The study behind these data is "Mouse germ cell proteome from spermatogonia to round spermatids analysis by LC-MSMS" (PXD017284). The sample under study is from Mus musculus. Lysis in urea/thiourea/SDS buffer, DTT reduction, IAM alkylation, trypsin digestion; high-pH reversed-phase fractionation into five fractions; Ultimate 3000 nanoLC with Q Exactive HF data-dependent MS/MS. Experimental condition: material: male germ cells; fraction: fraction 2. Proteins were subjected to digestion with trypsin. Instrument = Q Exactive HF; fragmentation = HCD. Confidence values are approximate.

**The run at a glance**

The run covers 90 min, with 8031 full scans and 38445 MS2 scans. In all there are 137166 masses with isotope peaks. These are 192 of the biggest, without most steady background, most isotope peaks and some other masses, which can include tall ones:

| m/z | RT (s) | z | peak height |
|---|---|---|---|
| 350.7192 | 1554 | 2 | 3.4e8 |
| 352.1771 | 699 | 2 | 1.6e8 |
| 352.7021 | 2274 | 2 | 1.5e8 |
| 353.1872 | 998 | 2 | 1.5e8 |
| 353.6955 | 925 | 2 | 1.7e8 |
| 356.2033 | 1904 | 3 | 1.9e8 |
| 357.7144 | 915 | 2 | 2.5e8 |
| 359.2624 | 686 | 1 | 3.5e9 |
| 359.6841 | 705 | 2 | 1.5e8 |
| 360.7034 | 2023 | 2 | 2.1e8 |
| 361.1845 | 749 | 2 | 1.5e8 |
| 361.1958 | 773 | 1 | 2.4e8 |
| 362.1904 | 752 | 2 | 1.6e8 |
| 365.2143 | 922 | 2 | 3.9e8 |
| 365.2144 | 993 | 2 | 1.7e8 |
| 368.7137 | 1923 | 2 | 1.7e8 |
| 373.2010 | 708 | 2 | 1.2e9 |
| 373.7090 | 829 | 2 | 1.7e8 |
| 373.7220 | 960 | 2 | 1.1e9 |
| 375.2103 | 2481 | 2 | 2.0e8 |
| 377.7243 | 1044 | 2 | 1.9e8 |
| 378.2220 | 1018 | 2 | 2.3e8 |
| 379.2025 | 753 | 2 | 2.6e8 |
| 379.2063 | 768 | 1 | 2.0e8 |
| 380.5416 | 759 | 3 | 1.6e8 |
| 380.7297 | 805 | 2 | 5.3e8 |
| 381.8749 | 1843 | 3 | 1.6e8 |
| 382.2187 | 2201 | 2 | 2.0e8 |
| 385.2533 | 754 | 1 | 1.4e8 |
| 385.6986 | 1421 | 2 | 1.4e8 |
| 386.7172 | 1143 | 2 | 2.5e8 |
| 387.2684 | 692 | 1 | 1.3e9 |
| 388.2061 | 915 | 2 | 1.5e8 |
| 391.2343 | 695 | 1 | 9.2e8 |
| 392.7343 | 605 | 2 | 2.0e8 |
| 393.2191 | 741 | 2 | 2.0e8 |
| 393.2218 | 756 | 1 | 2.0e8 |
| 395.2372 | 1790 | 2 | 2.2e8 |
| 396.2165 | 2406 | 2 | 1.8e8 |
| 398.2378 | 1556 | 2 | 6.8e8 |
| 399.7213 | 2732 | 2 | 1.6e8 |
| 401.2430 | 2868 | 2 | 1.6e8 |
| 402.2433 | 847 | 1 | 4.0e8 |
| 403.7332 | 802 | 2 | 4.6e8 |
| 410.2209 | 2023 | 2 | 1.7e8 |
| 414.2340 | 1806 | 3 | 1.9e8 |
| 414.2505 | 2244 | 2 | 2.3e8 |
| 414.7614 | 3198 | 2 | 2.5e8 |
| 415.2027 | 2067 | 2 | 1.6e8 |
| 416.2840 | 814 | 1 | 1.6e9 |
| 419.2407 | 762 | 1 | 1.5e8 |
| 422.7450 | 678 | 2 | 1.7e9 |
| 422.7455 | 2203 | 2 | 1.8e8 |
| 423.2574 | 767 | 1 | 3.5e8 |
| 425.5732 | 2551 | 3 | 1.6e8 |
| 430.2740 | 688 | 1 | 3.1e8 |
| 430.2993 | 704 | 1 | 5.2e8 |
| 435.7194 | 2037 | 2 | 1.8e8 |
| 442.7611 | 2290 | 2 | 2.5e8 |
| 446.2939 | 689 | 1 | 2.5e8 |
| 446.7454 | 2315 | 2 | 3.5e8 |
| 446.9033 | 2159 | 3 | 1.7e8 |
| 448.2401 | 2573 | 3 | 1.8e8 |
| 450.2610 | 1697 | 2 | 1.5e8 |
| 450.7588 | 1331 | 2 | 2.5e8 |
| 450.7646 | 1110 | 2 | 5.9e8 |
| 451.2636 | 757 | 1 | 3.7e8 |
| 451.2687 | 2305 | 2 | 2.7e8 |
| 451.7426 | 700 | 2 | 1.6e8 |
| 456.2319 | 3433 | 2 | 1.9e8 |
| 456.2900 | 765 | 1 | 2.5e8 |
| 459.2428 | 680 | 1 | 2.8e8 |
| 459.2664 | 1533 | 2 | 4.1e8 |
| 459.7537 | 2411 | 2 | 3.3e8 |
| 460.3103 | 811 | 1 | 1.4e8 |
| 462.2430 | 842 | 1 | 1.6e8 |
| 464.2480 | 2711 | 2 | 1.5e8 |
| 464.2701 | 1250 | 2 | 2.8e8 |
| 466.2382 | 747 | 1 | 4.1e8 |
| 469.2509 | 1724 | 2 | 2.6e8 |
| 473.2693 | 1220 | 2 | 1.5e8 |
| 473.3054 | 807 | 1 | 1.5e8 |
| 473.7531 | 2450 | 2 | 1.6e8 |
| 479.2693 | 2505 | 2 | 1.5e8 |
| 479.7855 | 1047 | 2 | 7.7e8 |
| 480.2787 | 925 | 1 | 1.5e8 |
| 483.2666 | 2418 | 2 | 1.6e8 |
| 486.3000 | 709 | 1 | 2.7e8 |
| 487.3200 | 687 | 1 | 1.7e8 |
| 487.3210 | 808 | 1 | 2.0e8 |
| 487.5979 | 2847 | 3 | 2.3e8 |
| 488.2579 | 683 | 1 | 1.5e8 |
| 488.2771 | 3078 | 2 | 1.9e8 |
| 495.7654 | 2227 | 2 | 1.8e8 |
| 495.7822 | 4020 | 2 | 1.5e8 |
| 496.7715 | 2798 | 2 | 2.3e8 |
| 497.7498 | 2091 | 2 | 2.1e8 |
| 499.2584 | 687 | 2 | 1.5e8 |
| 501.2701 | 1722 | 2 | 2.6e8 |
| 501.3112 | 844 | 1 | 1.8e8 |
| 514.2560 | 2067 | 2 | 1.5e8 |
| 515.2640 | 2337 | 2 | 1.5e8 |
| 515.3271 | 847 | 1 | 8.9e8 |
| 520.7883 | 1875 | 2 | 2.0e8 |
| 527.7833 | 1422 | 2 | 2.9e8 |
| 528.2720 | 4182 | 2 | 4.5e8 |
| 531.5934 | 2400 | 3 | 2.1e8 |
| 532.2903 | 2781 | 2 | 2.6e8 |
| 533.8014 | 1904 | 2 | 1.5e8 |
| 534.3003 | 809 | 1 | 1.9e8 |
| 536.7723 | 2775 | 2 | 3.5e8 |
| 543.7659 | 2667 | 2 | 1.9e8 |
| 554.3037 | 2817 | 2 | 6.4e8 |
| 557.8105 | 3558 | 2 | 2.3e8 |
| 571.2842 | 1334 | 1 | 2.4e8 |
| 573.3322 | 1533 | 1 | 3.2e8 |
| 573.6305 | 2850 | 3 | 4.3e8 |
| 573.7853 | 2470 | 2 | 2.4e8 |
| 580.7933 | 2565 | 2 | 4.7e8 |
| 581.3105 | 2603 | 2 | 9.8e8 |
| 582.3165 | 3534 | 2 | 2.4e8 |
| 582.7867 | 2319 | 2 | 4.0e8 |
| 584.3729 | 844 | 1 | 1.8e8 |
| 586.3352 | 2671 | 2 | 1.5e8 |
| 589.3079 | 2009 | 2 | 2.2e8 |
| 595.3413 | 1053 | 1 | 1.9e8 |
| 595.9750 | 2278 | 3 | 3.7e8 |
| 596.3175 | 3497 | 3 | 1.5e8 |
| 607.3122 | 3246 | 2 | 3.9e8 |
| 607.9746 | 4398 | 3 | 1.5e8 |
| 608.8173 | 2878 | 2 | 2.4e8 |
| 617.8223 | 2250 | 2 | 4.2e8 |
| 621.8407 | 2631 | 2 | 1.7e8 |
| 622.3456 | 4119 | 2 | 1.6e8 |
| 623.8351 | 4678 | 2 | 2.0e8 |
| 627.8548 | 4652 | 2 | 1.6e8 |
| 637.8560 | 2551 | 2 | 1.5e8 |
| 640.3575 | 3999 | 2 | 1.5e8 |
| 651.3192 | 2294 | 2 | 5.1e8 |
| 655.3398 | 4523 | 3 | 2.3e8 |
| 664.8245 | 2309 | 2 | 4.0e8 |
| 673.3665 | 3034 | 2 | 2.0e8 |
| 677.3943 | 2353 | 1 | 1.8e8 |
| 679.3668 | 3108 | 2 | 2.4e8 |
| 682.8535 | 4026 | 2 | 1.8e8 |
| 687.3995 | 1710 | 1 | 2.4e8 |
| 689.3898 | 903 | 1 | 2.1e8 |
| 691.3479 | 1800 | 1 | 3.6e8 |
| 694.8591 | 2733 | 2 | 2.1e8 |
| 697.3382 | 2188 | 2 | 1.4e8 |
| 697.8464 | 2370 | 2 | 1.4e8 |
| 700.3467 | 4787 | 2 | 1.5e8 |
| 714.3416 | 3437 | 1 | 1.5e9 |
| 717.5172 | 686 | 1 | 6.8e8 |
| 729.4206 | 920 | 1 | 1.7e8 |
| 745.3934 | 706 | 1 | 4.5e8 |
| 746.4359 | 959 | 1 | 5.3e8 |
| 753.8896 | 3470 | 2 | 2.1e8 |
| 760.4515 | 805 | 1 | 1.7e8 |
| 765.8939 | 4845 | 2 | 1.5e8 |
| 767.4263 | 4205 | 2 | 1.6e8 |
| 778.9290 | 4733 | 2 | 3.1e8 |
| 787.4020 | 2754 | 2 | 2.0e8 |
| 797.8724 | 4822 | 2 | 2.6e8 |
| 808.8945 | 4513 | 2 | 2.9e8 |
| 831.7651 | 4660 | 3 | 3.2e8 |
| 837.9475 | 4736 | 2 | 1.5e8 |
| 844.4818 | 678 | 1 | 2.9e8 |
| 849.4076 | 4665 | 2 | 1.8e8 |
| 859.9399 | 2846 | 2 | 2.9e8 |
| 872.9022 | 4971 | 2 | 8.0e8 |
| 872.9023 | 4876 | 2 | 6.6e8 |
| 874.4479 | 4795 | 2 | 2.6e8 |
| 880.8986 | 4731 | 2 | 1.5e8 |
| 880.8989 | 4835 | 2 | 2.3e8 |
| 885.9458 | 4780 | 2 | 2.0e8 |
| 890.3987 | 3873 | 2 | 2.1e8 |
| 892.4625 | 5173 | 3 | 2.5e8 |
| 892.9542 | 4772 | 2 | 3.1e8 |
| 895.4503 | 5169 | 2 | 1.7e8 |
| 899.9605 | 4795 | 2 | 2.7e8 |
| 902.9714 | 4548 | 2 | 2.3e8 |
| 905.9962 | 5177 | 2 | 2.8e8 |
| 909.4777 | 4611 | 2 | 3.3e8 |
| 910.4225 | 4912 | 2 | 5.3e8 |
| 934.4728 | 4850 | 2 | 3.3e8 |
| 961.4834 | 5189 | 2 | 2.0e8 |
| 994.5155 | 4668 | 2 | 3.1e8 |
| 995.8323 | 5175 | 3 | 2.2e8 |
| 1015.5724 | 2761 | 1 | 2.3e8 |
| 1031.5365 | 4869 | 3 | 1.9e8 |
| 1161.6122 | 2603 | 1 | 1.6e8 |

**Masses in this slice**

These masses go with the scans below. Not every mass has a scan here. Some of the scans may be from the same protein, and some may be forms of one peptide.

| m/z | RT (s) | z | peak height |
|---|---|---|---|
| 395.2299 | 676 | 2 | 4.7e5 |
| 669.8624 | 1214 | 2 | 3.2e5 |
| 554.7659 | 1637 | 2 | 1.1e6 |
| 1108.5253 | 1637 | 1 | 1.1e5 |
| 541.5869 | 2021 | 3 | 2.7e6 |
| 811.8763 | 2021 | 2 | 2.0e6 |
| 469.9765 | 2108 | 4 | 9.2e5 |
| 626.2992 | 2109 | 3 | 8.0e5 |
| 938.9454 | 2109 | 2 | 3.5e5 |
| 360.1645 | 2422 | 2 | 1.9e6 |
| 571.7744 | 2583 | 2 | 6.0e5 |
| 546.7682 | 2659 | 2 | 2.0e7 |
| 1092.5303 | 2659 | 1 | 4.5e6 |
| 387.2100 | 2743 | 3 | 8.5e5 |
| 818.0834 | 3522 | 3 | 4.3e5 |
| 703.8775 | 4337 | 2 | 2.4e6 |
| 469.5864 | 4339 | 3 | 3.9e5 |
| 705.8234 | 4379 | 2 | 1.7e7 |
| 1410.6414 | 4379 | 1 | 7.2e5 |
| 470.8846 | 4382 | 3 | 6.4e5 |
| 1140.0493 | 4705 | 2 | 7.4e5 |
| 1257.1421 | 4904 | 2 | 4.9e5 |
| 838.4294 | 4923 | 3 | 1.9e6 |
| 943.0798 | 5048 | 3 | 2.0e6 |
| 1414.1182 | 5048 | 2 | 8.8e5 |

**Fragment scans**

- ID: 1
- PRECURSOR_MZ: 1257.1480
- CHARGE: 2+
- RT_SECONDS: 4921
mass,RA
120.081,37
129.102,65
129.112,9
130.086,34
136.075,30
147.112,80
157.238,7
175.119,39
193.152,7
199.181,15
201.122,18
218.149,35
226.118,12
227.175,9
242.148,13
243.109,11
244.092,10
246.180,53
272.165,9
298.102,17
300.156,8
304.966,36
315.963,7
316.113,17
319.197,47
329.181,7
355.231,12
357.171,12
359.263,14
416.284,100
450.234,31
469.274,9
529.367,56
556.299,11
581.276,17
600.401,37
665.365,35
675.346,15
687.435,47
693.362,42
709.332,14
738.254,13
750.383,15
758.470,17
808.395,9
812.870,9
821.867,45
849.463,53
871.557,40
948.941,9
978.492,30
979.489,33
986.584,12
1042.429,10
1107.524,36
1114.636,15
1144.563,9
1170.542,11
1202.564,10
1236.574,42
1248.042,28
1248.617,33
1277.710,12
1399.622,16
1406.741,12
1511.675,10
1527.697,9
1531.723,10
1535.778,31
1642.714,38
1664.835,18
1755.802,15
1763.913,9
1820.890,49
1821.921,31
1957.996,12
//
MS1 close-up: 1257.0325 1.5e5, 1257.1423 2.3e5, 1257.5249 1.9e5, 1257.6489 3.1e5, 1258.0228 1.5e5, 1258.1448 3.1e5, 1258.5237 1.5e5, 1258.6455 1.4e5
Fragment ions:
147.112  y1 +K
246.180  y2 +V
359.263  y3 +L
416.284  y4 +G
529.367  y5 +L
600.401  y6 +A
687.435  y7 +S
758.470  y8 +A
871.557  y9 +L
986.584  y10 +D
1114.636  y11 +Q
1277.710  y12 +Y
1406.741  y13 +E
1535.778  y14 +E
1664.835  y15 +E
1763.913  y16 +V
1820.890  y17 +G
1957.996  y18 +H
979.489  y18^2
227.175  b2 +IL
355.231  b3 +Q
469.274  b4 +N
556.299  b5 +S
693.362  b6 +H
750.383  b7 +G
849.463  b8 +V
978.492  b9 +E
1107.524  b10 +E
1236.574  b11 +E
1399.622  b12 +Y
1527.697  b13 +Q
1642.714  b14 +D
821.867  b14^2
1755.802  b15 +L
129.102  y1-H2O
130.086  y1-NH3
675.346  b6-H2O
812.870  b14-H2O^2
948.941  b17-NH3^2
199.181  a2
665.365  a6
1248.617  prec-NH3^2
242.148  int LQ
243.109  int QN
244.092  int QD
300.156  int DLA
329.181  int SALG
357.171  int QDL
136.075  immonium Y
First choice: ILQNSHGVEEEYQDLASALGLVK - 90%

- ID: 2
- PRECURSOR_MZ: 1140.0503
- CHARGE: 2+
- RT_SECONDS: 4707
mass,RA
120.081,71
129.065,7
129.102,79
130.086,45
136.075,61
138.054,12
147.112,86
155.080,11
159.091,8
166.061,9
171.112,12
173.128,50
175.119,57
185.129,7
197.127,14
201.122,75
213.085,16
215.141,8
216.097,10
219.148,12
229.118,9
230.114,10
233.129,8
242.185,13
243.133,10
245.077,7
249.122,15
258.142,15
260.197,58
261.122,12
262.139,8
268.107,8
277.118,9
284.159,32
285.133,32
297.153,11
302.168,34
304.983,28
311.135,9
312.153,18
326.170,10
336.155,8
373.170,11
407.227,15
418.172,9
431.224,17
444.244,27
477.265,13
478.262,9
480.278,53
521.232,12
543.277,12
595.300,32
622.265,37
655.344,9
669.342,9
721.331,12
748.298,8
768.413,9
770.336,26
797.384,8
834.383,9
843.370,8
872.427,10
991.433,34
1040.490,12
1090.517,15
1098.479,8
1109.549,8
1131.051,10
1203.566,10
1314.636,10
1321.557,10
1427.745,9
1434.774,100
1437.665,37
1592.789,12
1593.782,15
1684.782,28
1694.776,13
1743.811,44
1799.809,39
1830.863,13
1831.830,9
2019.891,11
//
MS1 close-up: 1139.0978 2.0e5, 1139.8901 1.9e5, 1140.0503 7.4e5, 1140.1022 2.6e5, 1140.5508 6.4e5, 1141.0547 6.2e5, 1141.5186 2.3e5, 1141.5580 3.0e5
Fragment ions:
147.112  y1 +K
260.197  y2 +I
480.278  y4 +GY
595.300  y5 +D
991.433  y9
1090.517  y10 +V
1203.566  y11 +L
1743.811  y16
872.427  y16^2
1830.863  y17 +S
201.122  b2 +SL
302.168  b3 +T
1684.782  b16
1799.809  b17 +D
2019.891  b19 +GY
129.102  y1-H2O
130.086  y1-NH3
242.185  y2-H2O
284.159  b3-H2O
431.224  b4-H2O
173.128  a2
1131.051  prec-H2O^2
213.085  int PD
216.097  int SQ
249.122  int TF
336.155  int TFS
120.081  immonium F
136.075  immonium Y
First choice: SLTFSPDSQLLVTASDDGYIK, carrying a sodium ion in place of a proton (+21.982 Da) at an undetermined site - 90%

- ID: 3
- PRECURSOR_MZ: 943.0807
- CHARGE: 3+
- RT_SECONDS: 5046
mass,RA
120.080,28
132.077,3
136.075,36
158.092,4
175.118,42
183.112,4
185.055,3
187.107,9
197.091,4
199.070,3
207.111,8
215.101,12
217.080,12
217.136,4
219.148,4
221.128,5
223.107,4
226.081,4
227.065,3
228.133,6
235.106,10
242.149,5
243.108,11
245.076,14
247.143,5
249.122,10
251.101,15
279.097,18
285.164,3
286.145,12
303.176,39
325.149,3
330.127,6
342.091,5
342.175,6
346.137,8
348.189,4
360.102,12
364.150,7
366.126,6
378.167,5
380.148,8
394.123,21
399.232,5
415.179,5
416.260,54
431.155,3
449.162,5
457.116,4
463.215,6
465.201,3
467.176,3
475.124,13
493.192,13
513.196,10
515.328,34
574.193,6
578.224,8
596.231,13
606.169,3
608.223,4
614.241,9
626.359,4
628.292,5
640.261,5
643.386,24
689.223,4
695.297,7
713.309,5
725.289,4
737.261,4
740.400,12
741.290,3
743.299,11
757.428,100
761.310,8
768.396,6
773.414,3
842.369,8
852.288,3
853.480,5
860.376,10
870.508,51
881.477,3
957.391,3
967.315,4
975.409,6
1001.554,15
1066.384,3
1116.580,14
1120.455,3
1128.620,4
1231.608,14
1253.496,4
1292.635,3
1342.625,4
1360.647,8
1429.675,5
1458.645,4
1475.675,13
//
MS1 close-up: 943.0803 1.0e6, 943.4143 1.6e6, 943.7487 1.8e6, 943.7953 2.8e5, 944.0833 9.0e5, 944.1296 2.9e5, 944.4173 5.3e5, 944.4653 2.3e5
Fragment ions:
175.118  y1 +R
303.176  y2 +Q
416.260  y3 +L
515.328  y4 +V
643.386  y5 +Q
757.428  y6 +N
870.508  y7 +I
1001.554  y8 +M
1116.580  y9 +D
1231.608  y10 +D
1360.647  y11 +E
1475.675  y12 +D
235.106  b2 +FS
513.196  b4 +YD
614.241  b5 +T
761.310  b6 +F
860.376  b7 +V
975.409  b8 +D
1253.496  b10 +YD
158.092  y1-NH3
285.164  y2-H2O
399.232  y3-NH3
626.359  y5-NH3
740.400  y6-NH3
853.480  y7-NH3
1342.625  y11-H2O
1458.645  y12-NH3
596.231  b5-H2O
743.299  b6-H2O
842.369  b7-H2O
957.391  b8-H2O
1120.455  b9-H2O
207.111  a2
187.107  int VD-CO
199.070  int DT-H2O
215.101  int VD
217.080  int DT
219.148  int FV-CO
221.128  int TF-CO
223.107  int SY-CO
227.065  int DE-H2O
228.133  int IN
242.149  int LQ
243.108  int NQ
245.076  int DE
247.143  int FV
249.122  int TF
251.101  int SY
279.097  int YD
330.127  int DVD
342.091  int DED-H2O
342.175  int NQV
346.137  int DTF-H2O
348.189  int TFV
360.102  int DED
364.150  int DTF
366.126  int SYD
378.167  int VDY
394.123  int DYD
463.215  int DTFV
467.176  int SYDT
493.192  int VDYD
120.080  immonium F
136.075  immonium Y
First choice: FSYDTFVDYDVDEDDMINQVLQR - 99%

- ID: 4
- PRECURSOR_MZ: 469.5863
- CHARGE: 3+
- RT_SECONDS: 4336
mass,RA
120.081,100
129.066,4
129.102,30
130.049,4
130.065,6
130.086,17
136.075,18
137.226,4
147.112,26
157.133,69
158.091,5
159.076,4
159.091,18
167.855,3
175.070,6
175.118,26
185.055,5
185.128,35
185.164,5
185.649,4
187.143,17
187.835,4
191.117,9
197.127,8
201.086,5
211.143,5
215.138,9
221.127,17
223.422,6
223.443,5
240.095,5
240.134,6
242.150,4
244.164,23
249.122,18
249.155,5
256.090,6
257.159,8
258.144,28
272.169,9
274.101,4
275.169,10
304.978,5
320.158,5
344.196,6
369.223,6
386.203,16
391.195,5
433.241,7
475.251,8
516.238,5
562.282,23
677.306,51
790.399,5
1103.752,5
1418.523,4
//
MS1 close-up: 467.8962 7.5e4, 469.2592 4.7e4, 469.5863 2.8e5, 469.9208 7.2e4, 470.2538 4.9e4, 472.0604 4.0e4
Fragment ions:
147.112  y1 +K
275.169  y2 +Q
475.251  y4 +AE
562.282  y5 +S
677.306  y6 +D
790.399  y7 +L
185.128  b2 +AI
129.102  y1-H2O
130.086  y1-NH3
257.159  y2-H2O
258.144  y2-NH3
386.203  y3-H2O
157.133  a2
159.076  int SA
187.143  int LT-CO
197.127  int LT-H2O
201.086  int AE
215.138  int LT
221.127  int TF-CO
249.122  int TF
256.090  int DSA-H2O
274.101  int DSA
320.158  int TFA
433.241  int LTFA
120.081  immonium F
First choice: AILTFALDSAEQK - 99%

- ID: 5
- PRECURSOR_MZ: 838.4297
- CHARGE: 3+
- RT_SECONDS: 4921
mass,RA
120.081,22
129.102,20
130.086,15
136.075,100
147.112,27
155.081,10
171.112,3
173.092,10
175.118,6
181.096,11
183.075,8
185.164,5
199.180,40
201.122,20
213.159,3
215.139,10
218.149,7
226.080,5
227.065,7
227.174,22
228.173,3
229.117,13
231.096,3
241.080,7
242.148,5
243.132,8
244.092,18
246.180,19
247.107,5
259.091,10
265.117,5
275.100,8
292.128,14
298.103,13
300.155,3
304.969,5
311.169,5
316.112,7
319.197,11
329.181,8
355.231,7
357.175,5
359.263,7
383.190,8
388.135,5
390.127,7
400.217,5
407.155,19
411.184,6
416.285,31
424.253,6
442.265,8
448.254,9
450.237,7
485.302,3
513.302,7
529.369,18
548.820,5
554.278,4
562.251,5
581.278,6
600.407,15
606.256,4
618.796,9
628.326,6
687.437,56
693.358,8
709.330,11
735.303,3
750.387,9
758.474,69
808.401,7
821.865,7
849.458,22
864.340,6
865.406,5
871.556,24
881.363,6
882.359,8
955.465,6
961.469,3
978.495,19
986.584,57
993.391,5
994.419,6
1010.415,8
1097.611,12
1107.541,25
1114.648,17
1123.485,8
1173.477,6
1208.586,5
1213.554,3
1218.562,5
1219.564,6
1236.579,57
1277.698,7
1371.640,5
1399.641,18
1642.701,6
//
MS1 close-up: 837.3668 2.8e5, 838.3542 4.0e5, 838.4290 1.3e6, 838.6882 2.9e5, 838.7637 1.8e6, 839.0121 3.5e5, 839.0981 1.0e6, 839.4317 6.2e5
Same neutral mass as scan 1, at another charge and at about the same time. Recurring here: scan 1's y5, y6, y7, y8, y9, y10, y11 and y12.
Fragment ions:
147.112  y1 +K
246.180  y2 +V
359.263  y3 +L
416.285  y4 +G
529.369  y5 +L
600.407  y6 +A
687.437  y7 +S
758.474  y8 +A
871.556  y9 +L
986.584  y10 +D
1114.648  y11 +Q
1277.698  y12 +Y
227.174  b2 +IL
355.231  b3 +Q
693.358  b6 +NSH
750.387  b7 +G
849.458  b8 +V
978.495  b9 +E
1107.541  b10 +E
554.278  b10^2
1236.579  b11 +E
618.796  b11^2
1399.641  b12 +Y
821.865  b14^2 +QD
129.102  y1-H2O
130.086  y1-NH3
1097.611  y11-NH3
548.820  y11-H2O^2
961.469  b9-NH3
1218.562  b11-H2O
1219.564  b11-NH3
199.180  a2
1208.586  a11
1371.640  a12
171.112  int LG
185.164  int LV-CO
201.122  int VE-CO
213.159  int LV
229.117  int VE
231.096  int EE-CO
241.080  int EE-H2O
242.148  int LQ
244.092  int QD
259.091  int EE
292.128  int YQ
300.155  int DLA
329.181  int SALG
357.175  int QDL
388.135  int EEE
407.155  int YQD
136.075  immonium Y
First choice: ILQNSHGVEEEYQDLASALGLVK - 98%

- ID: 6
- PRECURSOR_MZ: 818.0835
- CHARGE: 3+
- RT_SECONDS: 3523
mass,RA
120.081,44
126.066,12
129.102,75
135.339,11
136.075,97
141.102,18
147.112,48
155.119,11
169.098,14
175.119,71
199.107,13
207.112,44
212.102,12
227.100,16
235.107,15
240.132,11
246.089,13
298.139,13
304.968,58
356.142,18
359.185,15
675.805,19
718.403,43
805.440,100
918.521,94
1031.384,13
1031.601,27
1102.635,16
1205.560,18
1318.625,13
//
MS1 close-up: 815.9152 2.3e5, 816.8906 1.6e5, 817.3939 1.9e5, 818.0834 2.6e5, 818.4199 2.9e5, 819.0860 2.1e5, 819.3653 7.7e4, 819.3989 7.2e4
Fragment ions:
175.119  y1 +R
718.403  y6
805.440  y7 +S
918.521  y8 +L
1031.601  y9 +L
1102.635  y10 +A
169.098  b2 +AP
298.139  b3 +E
675.805  b13^2
141.102  a2
199.107  int PE-CO
227.100  int PE
First choice: APEKPMHDVSSGNALLSSETILR - 90%

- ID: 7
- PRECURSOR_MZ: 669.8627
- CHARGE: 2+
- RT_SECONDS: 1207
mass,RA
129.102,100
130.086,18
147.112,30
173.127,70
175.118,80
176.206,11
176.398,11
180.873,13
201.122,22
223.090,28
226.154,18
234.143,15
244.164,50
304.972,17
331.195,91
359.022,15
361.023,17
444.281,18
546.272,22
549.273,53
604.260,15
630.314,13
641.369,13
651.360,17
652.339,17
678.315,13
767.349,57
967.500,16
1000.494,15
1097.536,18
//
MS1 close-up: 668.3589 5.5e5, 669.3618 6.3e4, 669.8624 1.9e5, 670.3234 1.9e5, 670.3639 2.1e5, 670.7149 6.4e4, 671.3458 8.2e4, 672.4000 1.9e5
Fragment ions:
147.112  y1 +K
234.143  y2 +S
331.195  y3 +P
1000.494  y10
1097.536  y11 +P
549.273  y11^2
129.102  y1-H2O
130.086  y1-NH3
First choice: KLPPATSTPDPSK - 90%

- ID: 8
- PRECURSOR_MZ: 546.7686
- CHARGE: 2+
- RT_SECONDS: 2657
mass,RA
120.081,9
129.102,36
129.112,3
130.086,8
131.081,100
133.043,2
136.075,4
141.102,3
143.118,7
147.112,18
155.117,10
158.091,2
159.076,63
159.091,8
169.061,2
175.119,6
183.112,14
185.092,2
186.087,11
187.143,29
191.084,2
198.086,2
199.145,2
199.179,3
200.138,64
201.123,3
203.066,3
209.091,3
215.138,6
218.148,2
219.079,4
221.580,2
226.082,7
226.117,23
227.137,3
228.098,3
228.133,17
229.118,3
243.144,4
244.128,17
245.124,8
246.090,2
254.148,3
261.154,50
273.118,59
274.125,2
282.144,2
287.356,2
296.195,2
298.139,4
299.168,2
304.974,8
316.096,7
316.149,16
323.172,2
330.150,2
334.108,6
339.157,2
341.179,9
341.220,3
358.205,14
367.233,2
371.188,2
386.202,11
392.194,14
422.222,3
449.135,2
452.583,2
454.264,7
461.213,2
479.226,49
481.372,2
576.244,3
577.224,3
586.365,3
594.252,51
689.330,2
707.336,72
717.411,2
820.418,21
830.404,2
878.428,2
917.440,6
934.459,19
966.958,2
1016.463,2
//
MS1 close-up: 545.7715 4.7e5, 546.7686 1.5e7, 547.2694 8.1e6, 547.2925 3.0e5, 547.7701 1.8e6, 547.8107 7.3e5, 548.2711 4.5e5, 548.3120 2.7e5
Fragment ions:
147.112  y1 +K
261.154  y2 +N
392.194  y3 +M
479.226  y4 +S
594.252  y5 +D
707.336  y6 +L
820.418  y7 +I
934.459  y8 +N
159.076  b2 +SA
273.118  b3 +N
386.202  b4 +I
129.102  y1-H2O
130.086  y1-NH3
243.144  y2-H2O
244.128  y2-NH3
461.213  y4-H2O
576.244  y5-H2O
577.224  y5-NH3
689.330  y6-H2O
917.440  y8-NH3
131.081  a2
245.124  a3
358.205  a4
158.091  int AN-CO
186.087  int AN
191.084  int SM-CO
200.138  int NI-CO
201.123  int LD-CO
203.066  int DS
219.079  int SM
228.133  int NI
229.118  int LD
246.090  int MN
298.139  int LDS-H2O
299.168  int ANI
316.149  int LDS
First choice: SANILDSMNK - 99%

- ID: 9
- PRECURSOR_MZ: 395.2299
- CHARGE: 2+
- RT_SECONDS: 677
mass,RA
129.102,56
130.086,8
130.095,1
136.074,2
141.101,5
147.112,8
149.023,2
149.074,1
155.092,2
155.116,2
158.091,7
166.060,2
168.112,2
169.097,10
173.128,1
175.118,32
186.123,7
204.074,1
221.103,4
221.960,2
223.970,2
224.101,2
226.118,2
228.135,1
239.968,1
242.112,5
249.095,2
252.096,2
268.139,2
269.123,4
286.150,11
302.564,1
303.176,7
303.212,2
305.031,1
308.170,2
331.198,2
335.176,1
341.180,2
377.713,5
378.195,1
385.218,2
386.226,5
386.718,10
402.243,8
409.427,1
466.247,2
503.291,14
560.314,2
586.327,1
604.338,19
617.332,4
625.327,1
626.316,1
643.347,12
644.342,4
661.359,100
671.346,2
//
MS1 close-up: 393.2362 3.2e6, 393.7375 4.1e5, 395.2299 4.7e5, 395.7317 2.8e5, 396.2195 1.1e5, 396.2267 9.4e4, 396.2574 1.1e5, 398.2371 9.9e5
Fragment ions:
175.118  y1 +R
303.176  y2 +Q
402.243  y3 +V
503.291  y4 +T
604.338  y5 +T
661.359  y6 +G
186.123  b2 +KG
158.091  y1-NH3
286.150  y2-NH3
385.218  y3-NH3
586.327  y5-H2O
643.347  y6-H2O
168.112  b2-H2O
169.097  b2-NH3
386.226  prec-H2O^2
386.718  prec-NH3^2
228.135  int VQ
First choice: KGTTVQR - 99%

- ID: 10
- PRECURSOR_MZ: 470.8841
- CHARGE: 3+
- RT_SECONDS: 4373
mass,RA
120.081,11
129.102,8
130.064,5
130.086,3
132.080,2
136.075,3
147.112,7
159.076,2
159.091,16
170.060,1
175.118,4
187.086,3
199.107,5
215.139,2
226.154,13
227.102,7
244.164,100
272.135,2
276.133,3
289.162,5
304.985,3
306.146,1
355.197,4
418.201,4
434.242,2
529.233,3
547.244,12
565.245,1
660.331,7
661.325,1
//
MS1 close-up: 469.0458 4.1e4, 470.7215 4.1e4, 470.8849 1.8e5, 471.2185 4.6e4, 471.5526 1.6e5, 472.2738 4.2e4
Fragment ions:
175.118  y1 +R
289.162  y2 +N
418.201  y3 +E
547.244  y4 +E
660.331  y5 +L
159.076  b2 +TG
306.146  b3 +F
565.245  b5 +QM
272.135  y2-NH3
529.233  y4-H2O
120.081  immonium F
159.091  immonium W
First choice: TGFQMWLEENR - 99%

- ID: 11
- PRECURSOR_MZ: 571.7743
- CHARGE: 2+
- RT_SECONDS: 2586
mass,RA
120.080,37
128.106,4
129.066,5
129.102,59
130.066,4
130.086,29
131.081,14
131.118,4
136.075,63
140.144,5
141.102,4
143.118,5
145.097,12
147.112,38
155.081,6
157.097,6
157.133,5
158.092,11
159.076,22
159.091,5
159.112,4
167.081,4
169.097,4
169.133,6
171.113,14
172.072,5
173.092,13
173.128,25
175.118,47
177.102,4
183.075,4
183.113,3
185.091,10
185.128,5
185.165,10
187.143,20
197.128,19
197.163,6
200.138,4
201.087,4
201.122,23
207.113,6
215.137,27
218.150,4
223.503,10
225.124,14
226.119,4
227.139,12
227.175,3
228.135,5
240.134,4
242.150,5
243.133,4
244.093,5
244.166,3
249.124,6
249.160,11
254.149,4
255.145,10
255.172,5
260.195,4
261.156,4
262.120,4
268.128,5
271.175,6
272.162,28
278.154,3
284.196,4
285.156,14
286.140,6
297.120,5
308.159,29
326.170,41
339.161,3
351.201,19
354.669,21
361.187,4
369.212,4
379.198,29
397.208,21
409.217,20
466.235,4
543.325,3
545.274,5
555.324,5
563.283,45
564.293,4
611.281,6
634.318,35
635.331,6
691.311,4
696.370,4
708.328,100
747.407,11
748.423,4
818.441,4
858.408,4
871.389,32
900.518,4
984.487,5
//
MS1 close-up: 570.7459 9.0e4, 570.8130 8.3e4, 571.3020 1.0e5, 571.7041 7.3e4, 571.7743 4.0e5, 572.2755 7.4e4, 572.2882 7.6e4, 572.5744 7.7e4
Fragment ions:
175.118  y1 +R
409.217  y3 +SF
611.281  y5 +SD
708.328  y6 +P
354.669  y6^2
871.389  y7 +Y
984.487  y8 +I
159.076  b2 +SA
272.162  b3 +I
158.092  y1-NH3
691.311  y6-NH3
254.149  b3-H2O
131.081  a2
244.166  a3
120.080  immonium F
136.075  immonium Y
First choice: SAIYPSDSFR - 99%

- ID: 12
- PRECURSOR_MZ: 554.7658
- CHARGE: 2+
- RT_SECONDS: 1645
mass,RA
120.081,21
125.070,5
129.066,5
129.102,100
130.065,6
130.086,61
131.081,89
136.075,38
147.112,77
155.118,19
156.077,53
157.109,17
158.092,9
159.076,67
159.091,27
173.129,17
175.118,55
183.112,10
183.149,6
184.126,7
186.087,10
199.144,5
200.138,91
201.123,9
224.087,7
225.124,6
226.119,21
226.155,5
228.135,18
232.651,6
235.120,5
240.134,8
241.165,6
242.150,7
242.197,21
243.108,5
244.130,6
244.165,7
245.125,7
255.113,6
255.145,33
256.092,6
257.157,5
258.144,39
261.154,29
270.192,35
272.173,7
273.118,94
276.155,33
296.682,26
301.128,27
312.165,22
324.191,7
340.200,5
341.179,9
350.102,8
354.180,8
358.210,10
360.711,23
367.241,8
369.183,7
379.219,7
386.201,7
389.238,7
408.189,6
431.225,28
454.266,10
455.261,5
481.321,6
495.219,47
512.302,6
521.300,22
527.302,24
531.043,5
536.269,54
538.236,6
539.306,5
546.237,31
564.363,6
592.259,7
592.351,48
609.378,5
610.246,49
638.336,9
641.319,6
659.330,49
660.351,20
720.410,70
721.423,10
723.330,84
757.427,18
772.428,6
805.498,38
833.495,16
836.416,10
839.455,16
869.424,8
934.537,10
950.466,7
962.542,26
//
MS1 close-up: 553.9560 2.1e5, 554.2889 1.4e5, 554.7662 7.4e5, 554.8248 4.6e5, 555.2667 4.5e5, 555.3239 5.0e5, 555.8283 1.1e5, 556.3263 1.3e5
Against scan 8, this peptide measures about 15.99 Da heavier. Recurring here: that scan's b2, b3, b4, y1 and y2. Moved by the same mass: that scan's y3 to 408.189, y4 to 495.219, y5 to 610.246, y6 to 723.330, y7 to 836.416.
Fragment ions:
147.112  y1 +K
261.154  y2 +N
408.189  y3 +M[Oxidation]
495.219  y4 +S
610.246  y5 +D
723.330  y6 +L
836.416  y7 +I
159.076  b2 +SA
273.118  b3 +N
386.201  b4 +I
129.102  y1-H2O
130.086  y1-NH3
244.130  y2-NH3
431.225  y4-CH4SO
659.330  y6-CH4SO
256.092  b3-NH3
131.081  a2
245.125  a3
350.102  int DSM[Oxidation]
First choice: SANILDSM[Oxidation]NK - 99%

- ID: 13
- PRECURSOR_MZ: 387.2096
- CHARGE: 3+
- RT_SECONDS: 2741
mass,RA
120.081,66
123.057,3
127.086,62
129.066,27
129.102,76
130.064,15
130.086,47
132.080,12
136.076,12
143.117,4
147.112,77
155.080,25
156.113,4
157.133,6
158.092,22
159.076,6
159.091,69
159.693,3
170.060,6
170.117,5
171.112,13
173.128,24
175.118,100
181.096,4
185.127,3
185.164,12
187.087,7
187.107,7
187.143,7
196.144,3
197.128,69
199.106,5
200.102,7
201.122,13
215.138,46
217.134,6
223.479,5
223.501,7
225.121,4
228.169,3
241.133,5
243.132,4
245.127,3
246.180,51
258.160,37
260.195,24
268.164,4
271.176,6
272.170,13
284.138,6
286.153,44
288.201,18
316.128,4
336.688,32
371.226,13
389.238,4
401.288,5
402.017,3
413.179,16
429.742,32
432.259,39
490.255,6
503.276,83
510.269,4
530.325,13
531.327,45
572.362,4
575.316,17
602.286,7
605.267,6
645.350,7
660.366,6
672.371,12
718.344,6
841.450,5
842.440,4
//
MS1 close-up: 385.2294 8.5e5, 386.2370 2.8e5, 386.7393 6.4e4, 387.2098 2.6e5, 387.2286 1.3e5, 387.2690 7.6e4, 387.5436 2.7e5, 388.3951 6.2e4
Fragment ions:
175.118  y1 +R
288.201  y2 +L
401.288  y3 +L
530.325  y4 +E
645.350  y5 +D
429.742  y7^2 +GR
503.276  y8^2 +F
155.080  b2 +GP
158.092  y1-NH3
271.176  y2-NH3
841.450  y7-NH3
284.138  b3-H2O
127.086  a2
120.081  immonium F
First choice: GPFGRDELLR - 99%

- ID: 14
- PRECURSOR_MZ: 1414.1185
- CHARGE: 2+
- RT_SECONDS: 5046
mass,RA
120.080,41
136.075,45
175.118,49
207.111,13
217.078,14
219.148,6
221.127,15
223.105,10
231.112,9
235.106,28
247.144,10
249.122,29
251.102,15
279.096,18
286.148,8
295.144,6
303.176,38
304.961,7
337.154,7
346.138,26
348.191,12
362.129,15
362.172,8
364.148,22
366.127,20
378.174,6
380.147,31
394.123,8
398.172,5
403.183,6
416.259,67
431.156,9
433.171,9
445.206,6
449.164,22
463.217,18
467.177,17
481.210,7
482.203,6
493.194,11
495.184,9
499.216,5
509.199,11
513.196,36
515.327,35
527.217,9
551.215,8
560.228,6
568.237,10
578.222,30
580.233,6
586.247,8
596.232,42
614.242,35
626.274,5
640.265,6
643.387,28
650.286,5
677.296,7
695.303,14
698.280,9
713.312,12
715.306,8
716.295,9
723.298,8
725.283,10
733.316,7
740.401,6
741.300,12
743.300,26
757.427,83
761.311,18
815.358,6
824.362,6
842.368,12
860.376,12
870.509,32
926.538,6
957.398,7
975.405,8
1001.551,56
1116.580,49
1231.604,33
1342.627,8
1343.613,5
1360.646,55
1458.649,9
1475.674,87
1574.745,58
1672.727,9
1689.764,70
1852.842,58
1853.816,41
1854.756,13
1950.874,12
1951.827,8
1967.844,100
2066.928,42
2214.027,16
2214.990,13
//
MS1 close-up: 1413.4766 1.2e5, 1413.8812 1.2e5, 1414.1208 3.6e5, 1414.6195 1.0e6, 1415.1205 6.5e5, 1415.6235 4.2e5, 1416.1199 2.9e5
Same neutral mass as scan 3, in a different charge state and at about the same time. Recurring here: scan 3's y5, y6, y7, y8, y9, y10, y11 and y12.
Fragment ions:
175.118  y1 +R
303.176  y2 +Q
416.259  y3 +L
515.327  y4 +V
643.387  y5 +Q
757.427  y6 +N
870.509  y7 +I
1001.551  y8 +M
1116.580  y9 +D
1231.604  y10 +D
1360.646  y11 +E
1475.674  y12 +D
1574.745  y13 +V
1689.764  y14 +D
1852.842  y15 +Y
1967.844  y16 +D
2066.928  y17 +V
235.106  b2 +FS
398.172  b3 +Y
513.196  b4 +D
614.242  b5 +T
761.311  b6 +F
860.376  b7 +V
975.405  b8 +D
286.148  y2-NH3
740.401  y6-NH3
1342.627  y11-H2O
1343.613  y11-NH3
1458.649  y12-NH3
1672.727  y14-NH3
495.184  b4-H2O
596.232  b5-H2O
743.300  b6-H2O
842.368  b7-H2O
957.398  b8-H2O
207.111  a2
586.247  a5
733.316  a6
219.148  int FV-CO
221.127  int TF-CO
223.105  int SY-CO
231.112  int TF-H2O
247.144  int FV
249.122  int TF
251.102  int SY
279.096  int YD
346.138  int DTF-H2O
348.191  int TFV
362.172  int FVD
364.148  int DTF
366.127  int SYD
394.123  int DYD
463.217  int DTFV
467.177  int SYDT
493.194  int VDYD
120.080  immonium F
136.075  immonium Y
First choice: FSYDTFVDYDVDEDDMINQVLQR - 99%

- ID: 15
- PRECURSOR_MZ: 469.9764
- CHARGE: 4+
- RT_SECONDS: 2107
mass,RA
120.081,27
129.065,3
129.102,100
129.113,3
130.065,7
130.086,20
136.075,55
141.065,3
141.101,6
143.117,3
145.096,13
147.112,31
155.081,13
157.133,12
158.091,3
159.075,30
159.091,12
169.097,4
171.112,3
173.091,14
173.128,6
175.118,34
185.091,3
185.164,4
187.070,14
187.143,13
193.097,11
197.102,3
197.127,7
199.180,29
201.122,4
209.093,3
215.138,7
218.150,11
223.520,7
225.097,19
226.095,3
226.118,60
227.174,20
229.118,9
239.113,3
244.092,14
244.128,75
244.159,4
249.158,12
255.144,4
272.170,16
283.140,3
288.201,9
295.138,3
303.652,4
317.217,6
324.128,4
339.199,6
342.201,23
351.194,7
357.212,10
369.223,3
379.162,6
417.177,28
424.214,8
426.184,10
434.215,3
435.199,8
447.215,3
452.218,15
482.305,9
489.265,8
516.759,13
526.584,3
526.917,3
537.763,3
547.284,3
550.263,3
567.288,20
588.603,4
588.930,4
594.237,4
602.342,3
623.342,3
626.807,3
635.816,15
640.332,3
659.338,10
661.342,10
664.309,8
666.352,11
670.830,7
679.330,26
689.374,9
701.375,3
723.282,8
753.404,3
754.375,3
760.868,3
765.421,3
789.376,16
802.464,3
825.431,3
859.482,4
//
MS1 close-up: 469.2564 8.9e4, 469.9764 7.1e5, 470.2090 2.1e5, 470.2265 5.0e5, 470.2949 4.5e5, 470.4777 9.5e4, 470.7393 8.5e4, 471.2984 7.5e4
Fragment ions:
175.118  y1 +R
272.170  y2 +P
701.375  y5 +WSR
351.194  y5^2
516.759  y8^2 +TTE
567.288  y9^2 +T
635.816  y10^2 +H
424.214  y10^3
679.330  y11^2 +S
760.868  y12^2 +Y
789.376  y13^2 +G
526.584  y13^3
550.263  y14^3 +A
588.603  y15^3 +N[Deamidated]
229.118  b2 +LN[Deamidated]
158.091  y1-NH3
255.144  y2-NH3
626.807  y10-H2O^2
670.830  y11-NH3^2
201.122  a2
244.092  int N[Deamidated]AG
379.162  int AGYS
417.177  int TEW
129.113  immonium R
136.075  immonium Y
159.091  immonium W
526.917  y13^3 13C
First choice: LN[Deamidated]AGYSHTTTEWSRPR - 98%

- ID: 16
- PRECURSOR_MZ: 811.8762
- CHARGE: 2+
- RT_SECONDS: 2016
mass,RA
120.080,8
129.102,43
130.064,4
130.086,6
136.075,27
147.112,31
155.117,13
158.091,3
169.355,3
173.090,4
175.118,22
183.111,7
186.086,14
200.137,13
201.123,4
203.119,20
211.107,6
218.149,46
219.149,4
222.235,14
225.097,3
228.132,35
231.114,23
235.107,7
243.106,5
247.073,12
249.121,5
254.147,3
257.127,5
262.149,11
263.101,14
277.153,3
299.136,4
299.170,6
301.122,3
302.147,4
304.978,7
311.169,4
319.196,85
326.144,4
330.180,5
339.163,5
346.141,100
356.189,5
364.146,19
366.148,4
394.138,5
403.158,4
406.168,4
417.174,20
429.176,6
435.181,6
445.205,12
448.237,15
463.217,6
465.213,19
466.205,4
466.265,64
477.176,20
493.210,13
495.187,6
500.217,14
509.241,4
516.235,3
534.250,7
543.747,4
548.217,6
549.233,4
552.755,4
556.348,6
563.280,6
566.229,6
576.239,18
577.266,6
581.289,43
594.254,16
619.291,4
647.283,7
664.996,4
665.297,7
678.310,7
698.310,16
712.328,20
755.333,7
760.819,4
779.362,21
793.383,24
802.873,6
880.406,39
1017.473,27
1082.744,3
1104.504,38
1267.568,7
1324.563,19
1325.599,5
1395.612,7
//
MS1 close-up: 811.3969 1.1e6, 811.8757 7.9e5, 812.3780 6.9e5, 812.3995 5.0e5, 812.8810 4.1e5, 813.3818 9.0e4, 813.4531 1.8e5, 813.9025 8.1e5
Fragment ions:
175.118  y1 +R
262.149  y2 +S
448.237  y3 +W
577.266  y4 +E
678.310  y5 +T
779.362  y6 +T
880.406  y7 +T
1017.473  y8 +H
509.241  y8^2
1104.504  y9 +S
552.755  y9^2
1267.568  y10 +Y
1324.563  y11 +G
1395.612  y12 +A
698.310  y12^2
755.333  y13^2 +N
228.132  b2 +LN
299.170  b3 +A
356.189  b4 +G
158.091  y1-NH3
543.747  y9-H2O^2
211.107  b2-NH3
339.163  b4-NH3
200.137  a2
802.873  prec-H2O^2
243.106  int NAG
326.144  int SHT
403.158  int EWS
406.168  int NAGY
417.174  int TEW
136.075  immonium Y
First choice: LNAGYSHTTTEWSR - 99%

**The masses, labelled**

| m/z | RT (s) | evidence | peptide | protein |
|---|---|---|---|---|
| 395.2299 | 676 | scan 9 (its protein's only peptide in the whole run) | KGTTVQR | Rmdn2 (rests on one peptide) |
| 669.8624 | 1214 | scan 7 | KLPPATSTPDPSK | Sh3kbp1 |
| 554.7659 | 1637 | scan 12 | SANILDSM[Oxidation]NK | Wdhd1 |
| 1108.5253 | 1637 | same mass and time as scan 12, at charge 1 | SANILDSM[Oxidation]NK | Wdhd1 |
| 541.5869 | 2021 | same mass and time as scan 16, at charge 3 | LNAGYSHTTTEWSR | Wdhd1 |
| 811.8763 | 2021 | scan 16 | LNAGYSHTTTEWSR | Wdhd1 |
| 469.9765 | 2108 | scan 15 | LN[Deamidated]AGYSHTTTEWSRPR | Wdhd1 |
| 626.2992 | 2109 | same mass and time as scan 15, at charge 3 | LN[Deamidated]AGYSHTTTEWSRPR | Wdhd1 |
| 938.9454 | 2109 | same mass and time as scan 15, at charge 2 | LN[Deamidated]AGYSHTTTEWSRPR | Wdhd1 |
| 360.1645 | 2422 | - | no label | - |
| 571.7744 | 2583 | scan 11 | SAIYPSDSFR | Arhgef2 |
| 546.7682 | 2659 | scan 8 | SANILDSMNK | Wdhd1 |
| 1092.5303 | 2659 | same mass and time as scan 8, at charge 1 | SANILDSMNK | Wdhd1 |
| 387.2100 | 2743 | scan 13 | GPFGRDELLR | Arhgef2 |
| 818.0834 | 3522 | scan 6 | APEKPMHDVSSGNALLSSETILR | Sh3kbp1 |
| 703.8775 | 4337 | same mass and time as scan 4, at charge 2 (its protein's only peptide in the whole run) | AILTFALDSAEQK | Exosc5 (rests on one peptide) |
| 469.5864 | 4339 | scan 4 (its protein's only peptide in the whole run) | AILTFALDSAEQK | Exosc5 (rests on one peptide) |
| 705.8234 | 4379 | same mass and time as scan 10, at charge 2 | TGFQMWLEENR | Wdhd1 |
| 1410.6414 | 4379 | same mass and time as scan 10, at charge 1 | TGFQMWLEENR | Wdhd1 |
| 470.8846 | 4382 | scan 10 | TGFQMWLEENR | Wdhd1 |
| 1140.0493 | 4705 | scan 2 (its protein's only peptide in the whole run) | SLTFSPDSQLLVTASDDGYIK plus a sodium ion in place of a proton (+21.982 Da), site not determined | Skic8 (rests on one peptide) |
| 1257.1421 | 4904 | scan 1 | ILQNSHGVEEEYQDLASALGLVK | Arhgef2 |
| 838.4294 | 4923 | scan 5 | ILQNSHGVEEEYQDLASALGLVK | Arhgef2 |
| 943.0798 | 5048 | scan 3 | FSYDTFVDYDVDEDDMINQVLQR | Rnf114 |
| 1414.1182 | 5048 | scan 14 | FSYDTFVDYDVDEDDMINQVLQR | Rnf114 |

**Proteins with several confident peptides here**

- Scans 1, 5, 11 and 13: 3 peptides of Rho guanine nucleotide exchange factor 2 (Arhgef2, Q60875). These scans cover residues 122-131, 402-424 and 462-471 of its 985 residues.
- Scans 6 and 7: 2 peptides of SH3 domain-containing kinase-binding protein 1 (Sh3kbp1, Q8R550). These scans cover residues 69-91 and 291-303 of its 709 residues.
- Scans 8, 10, 12, 15 and 16: 4 peptides of WD repeat and HMG-box DNA-binding protein 1 (Wdhd1, P59328). These scans cover residues 833-848, 923-932 and 1009-1019 of its 1117 residues.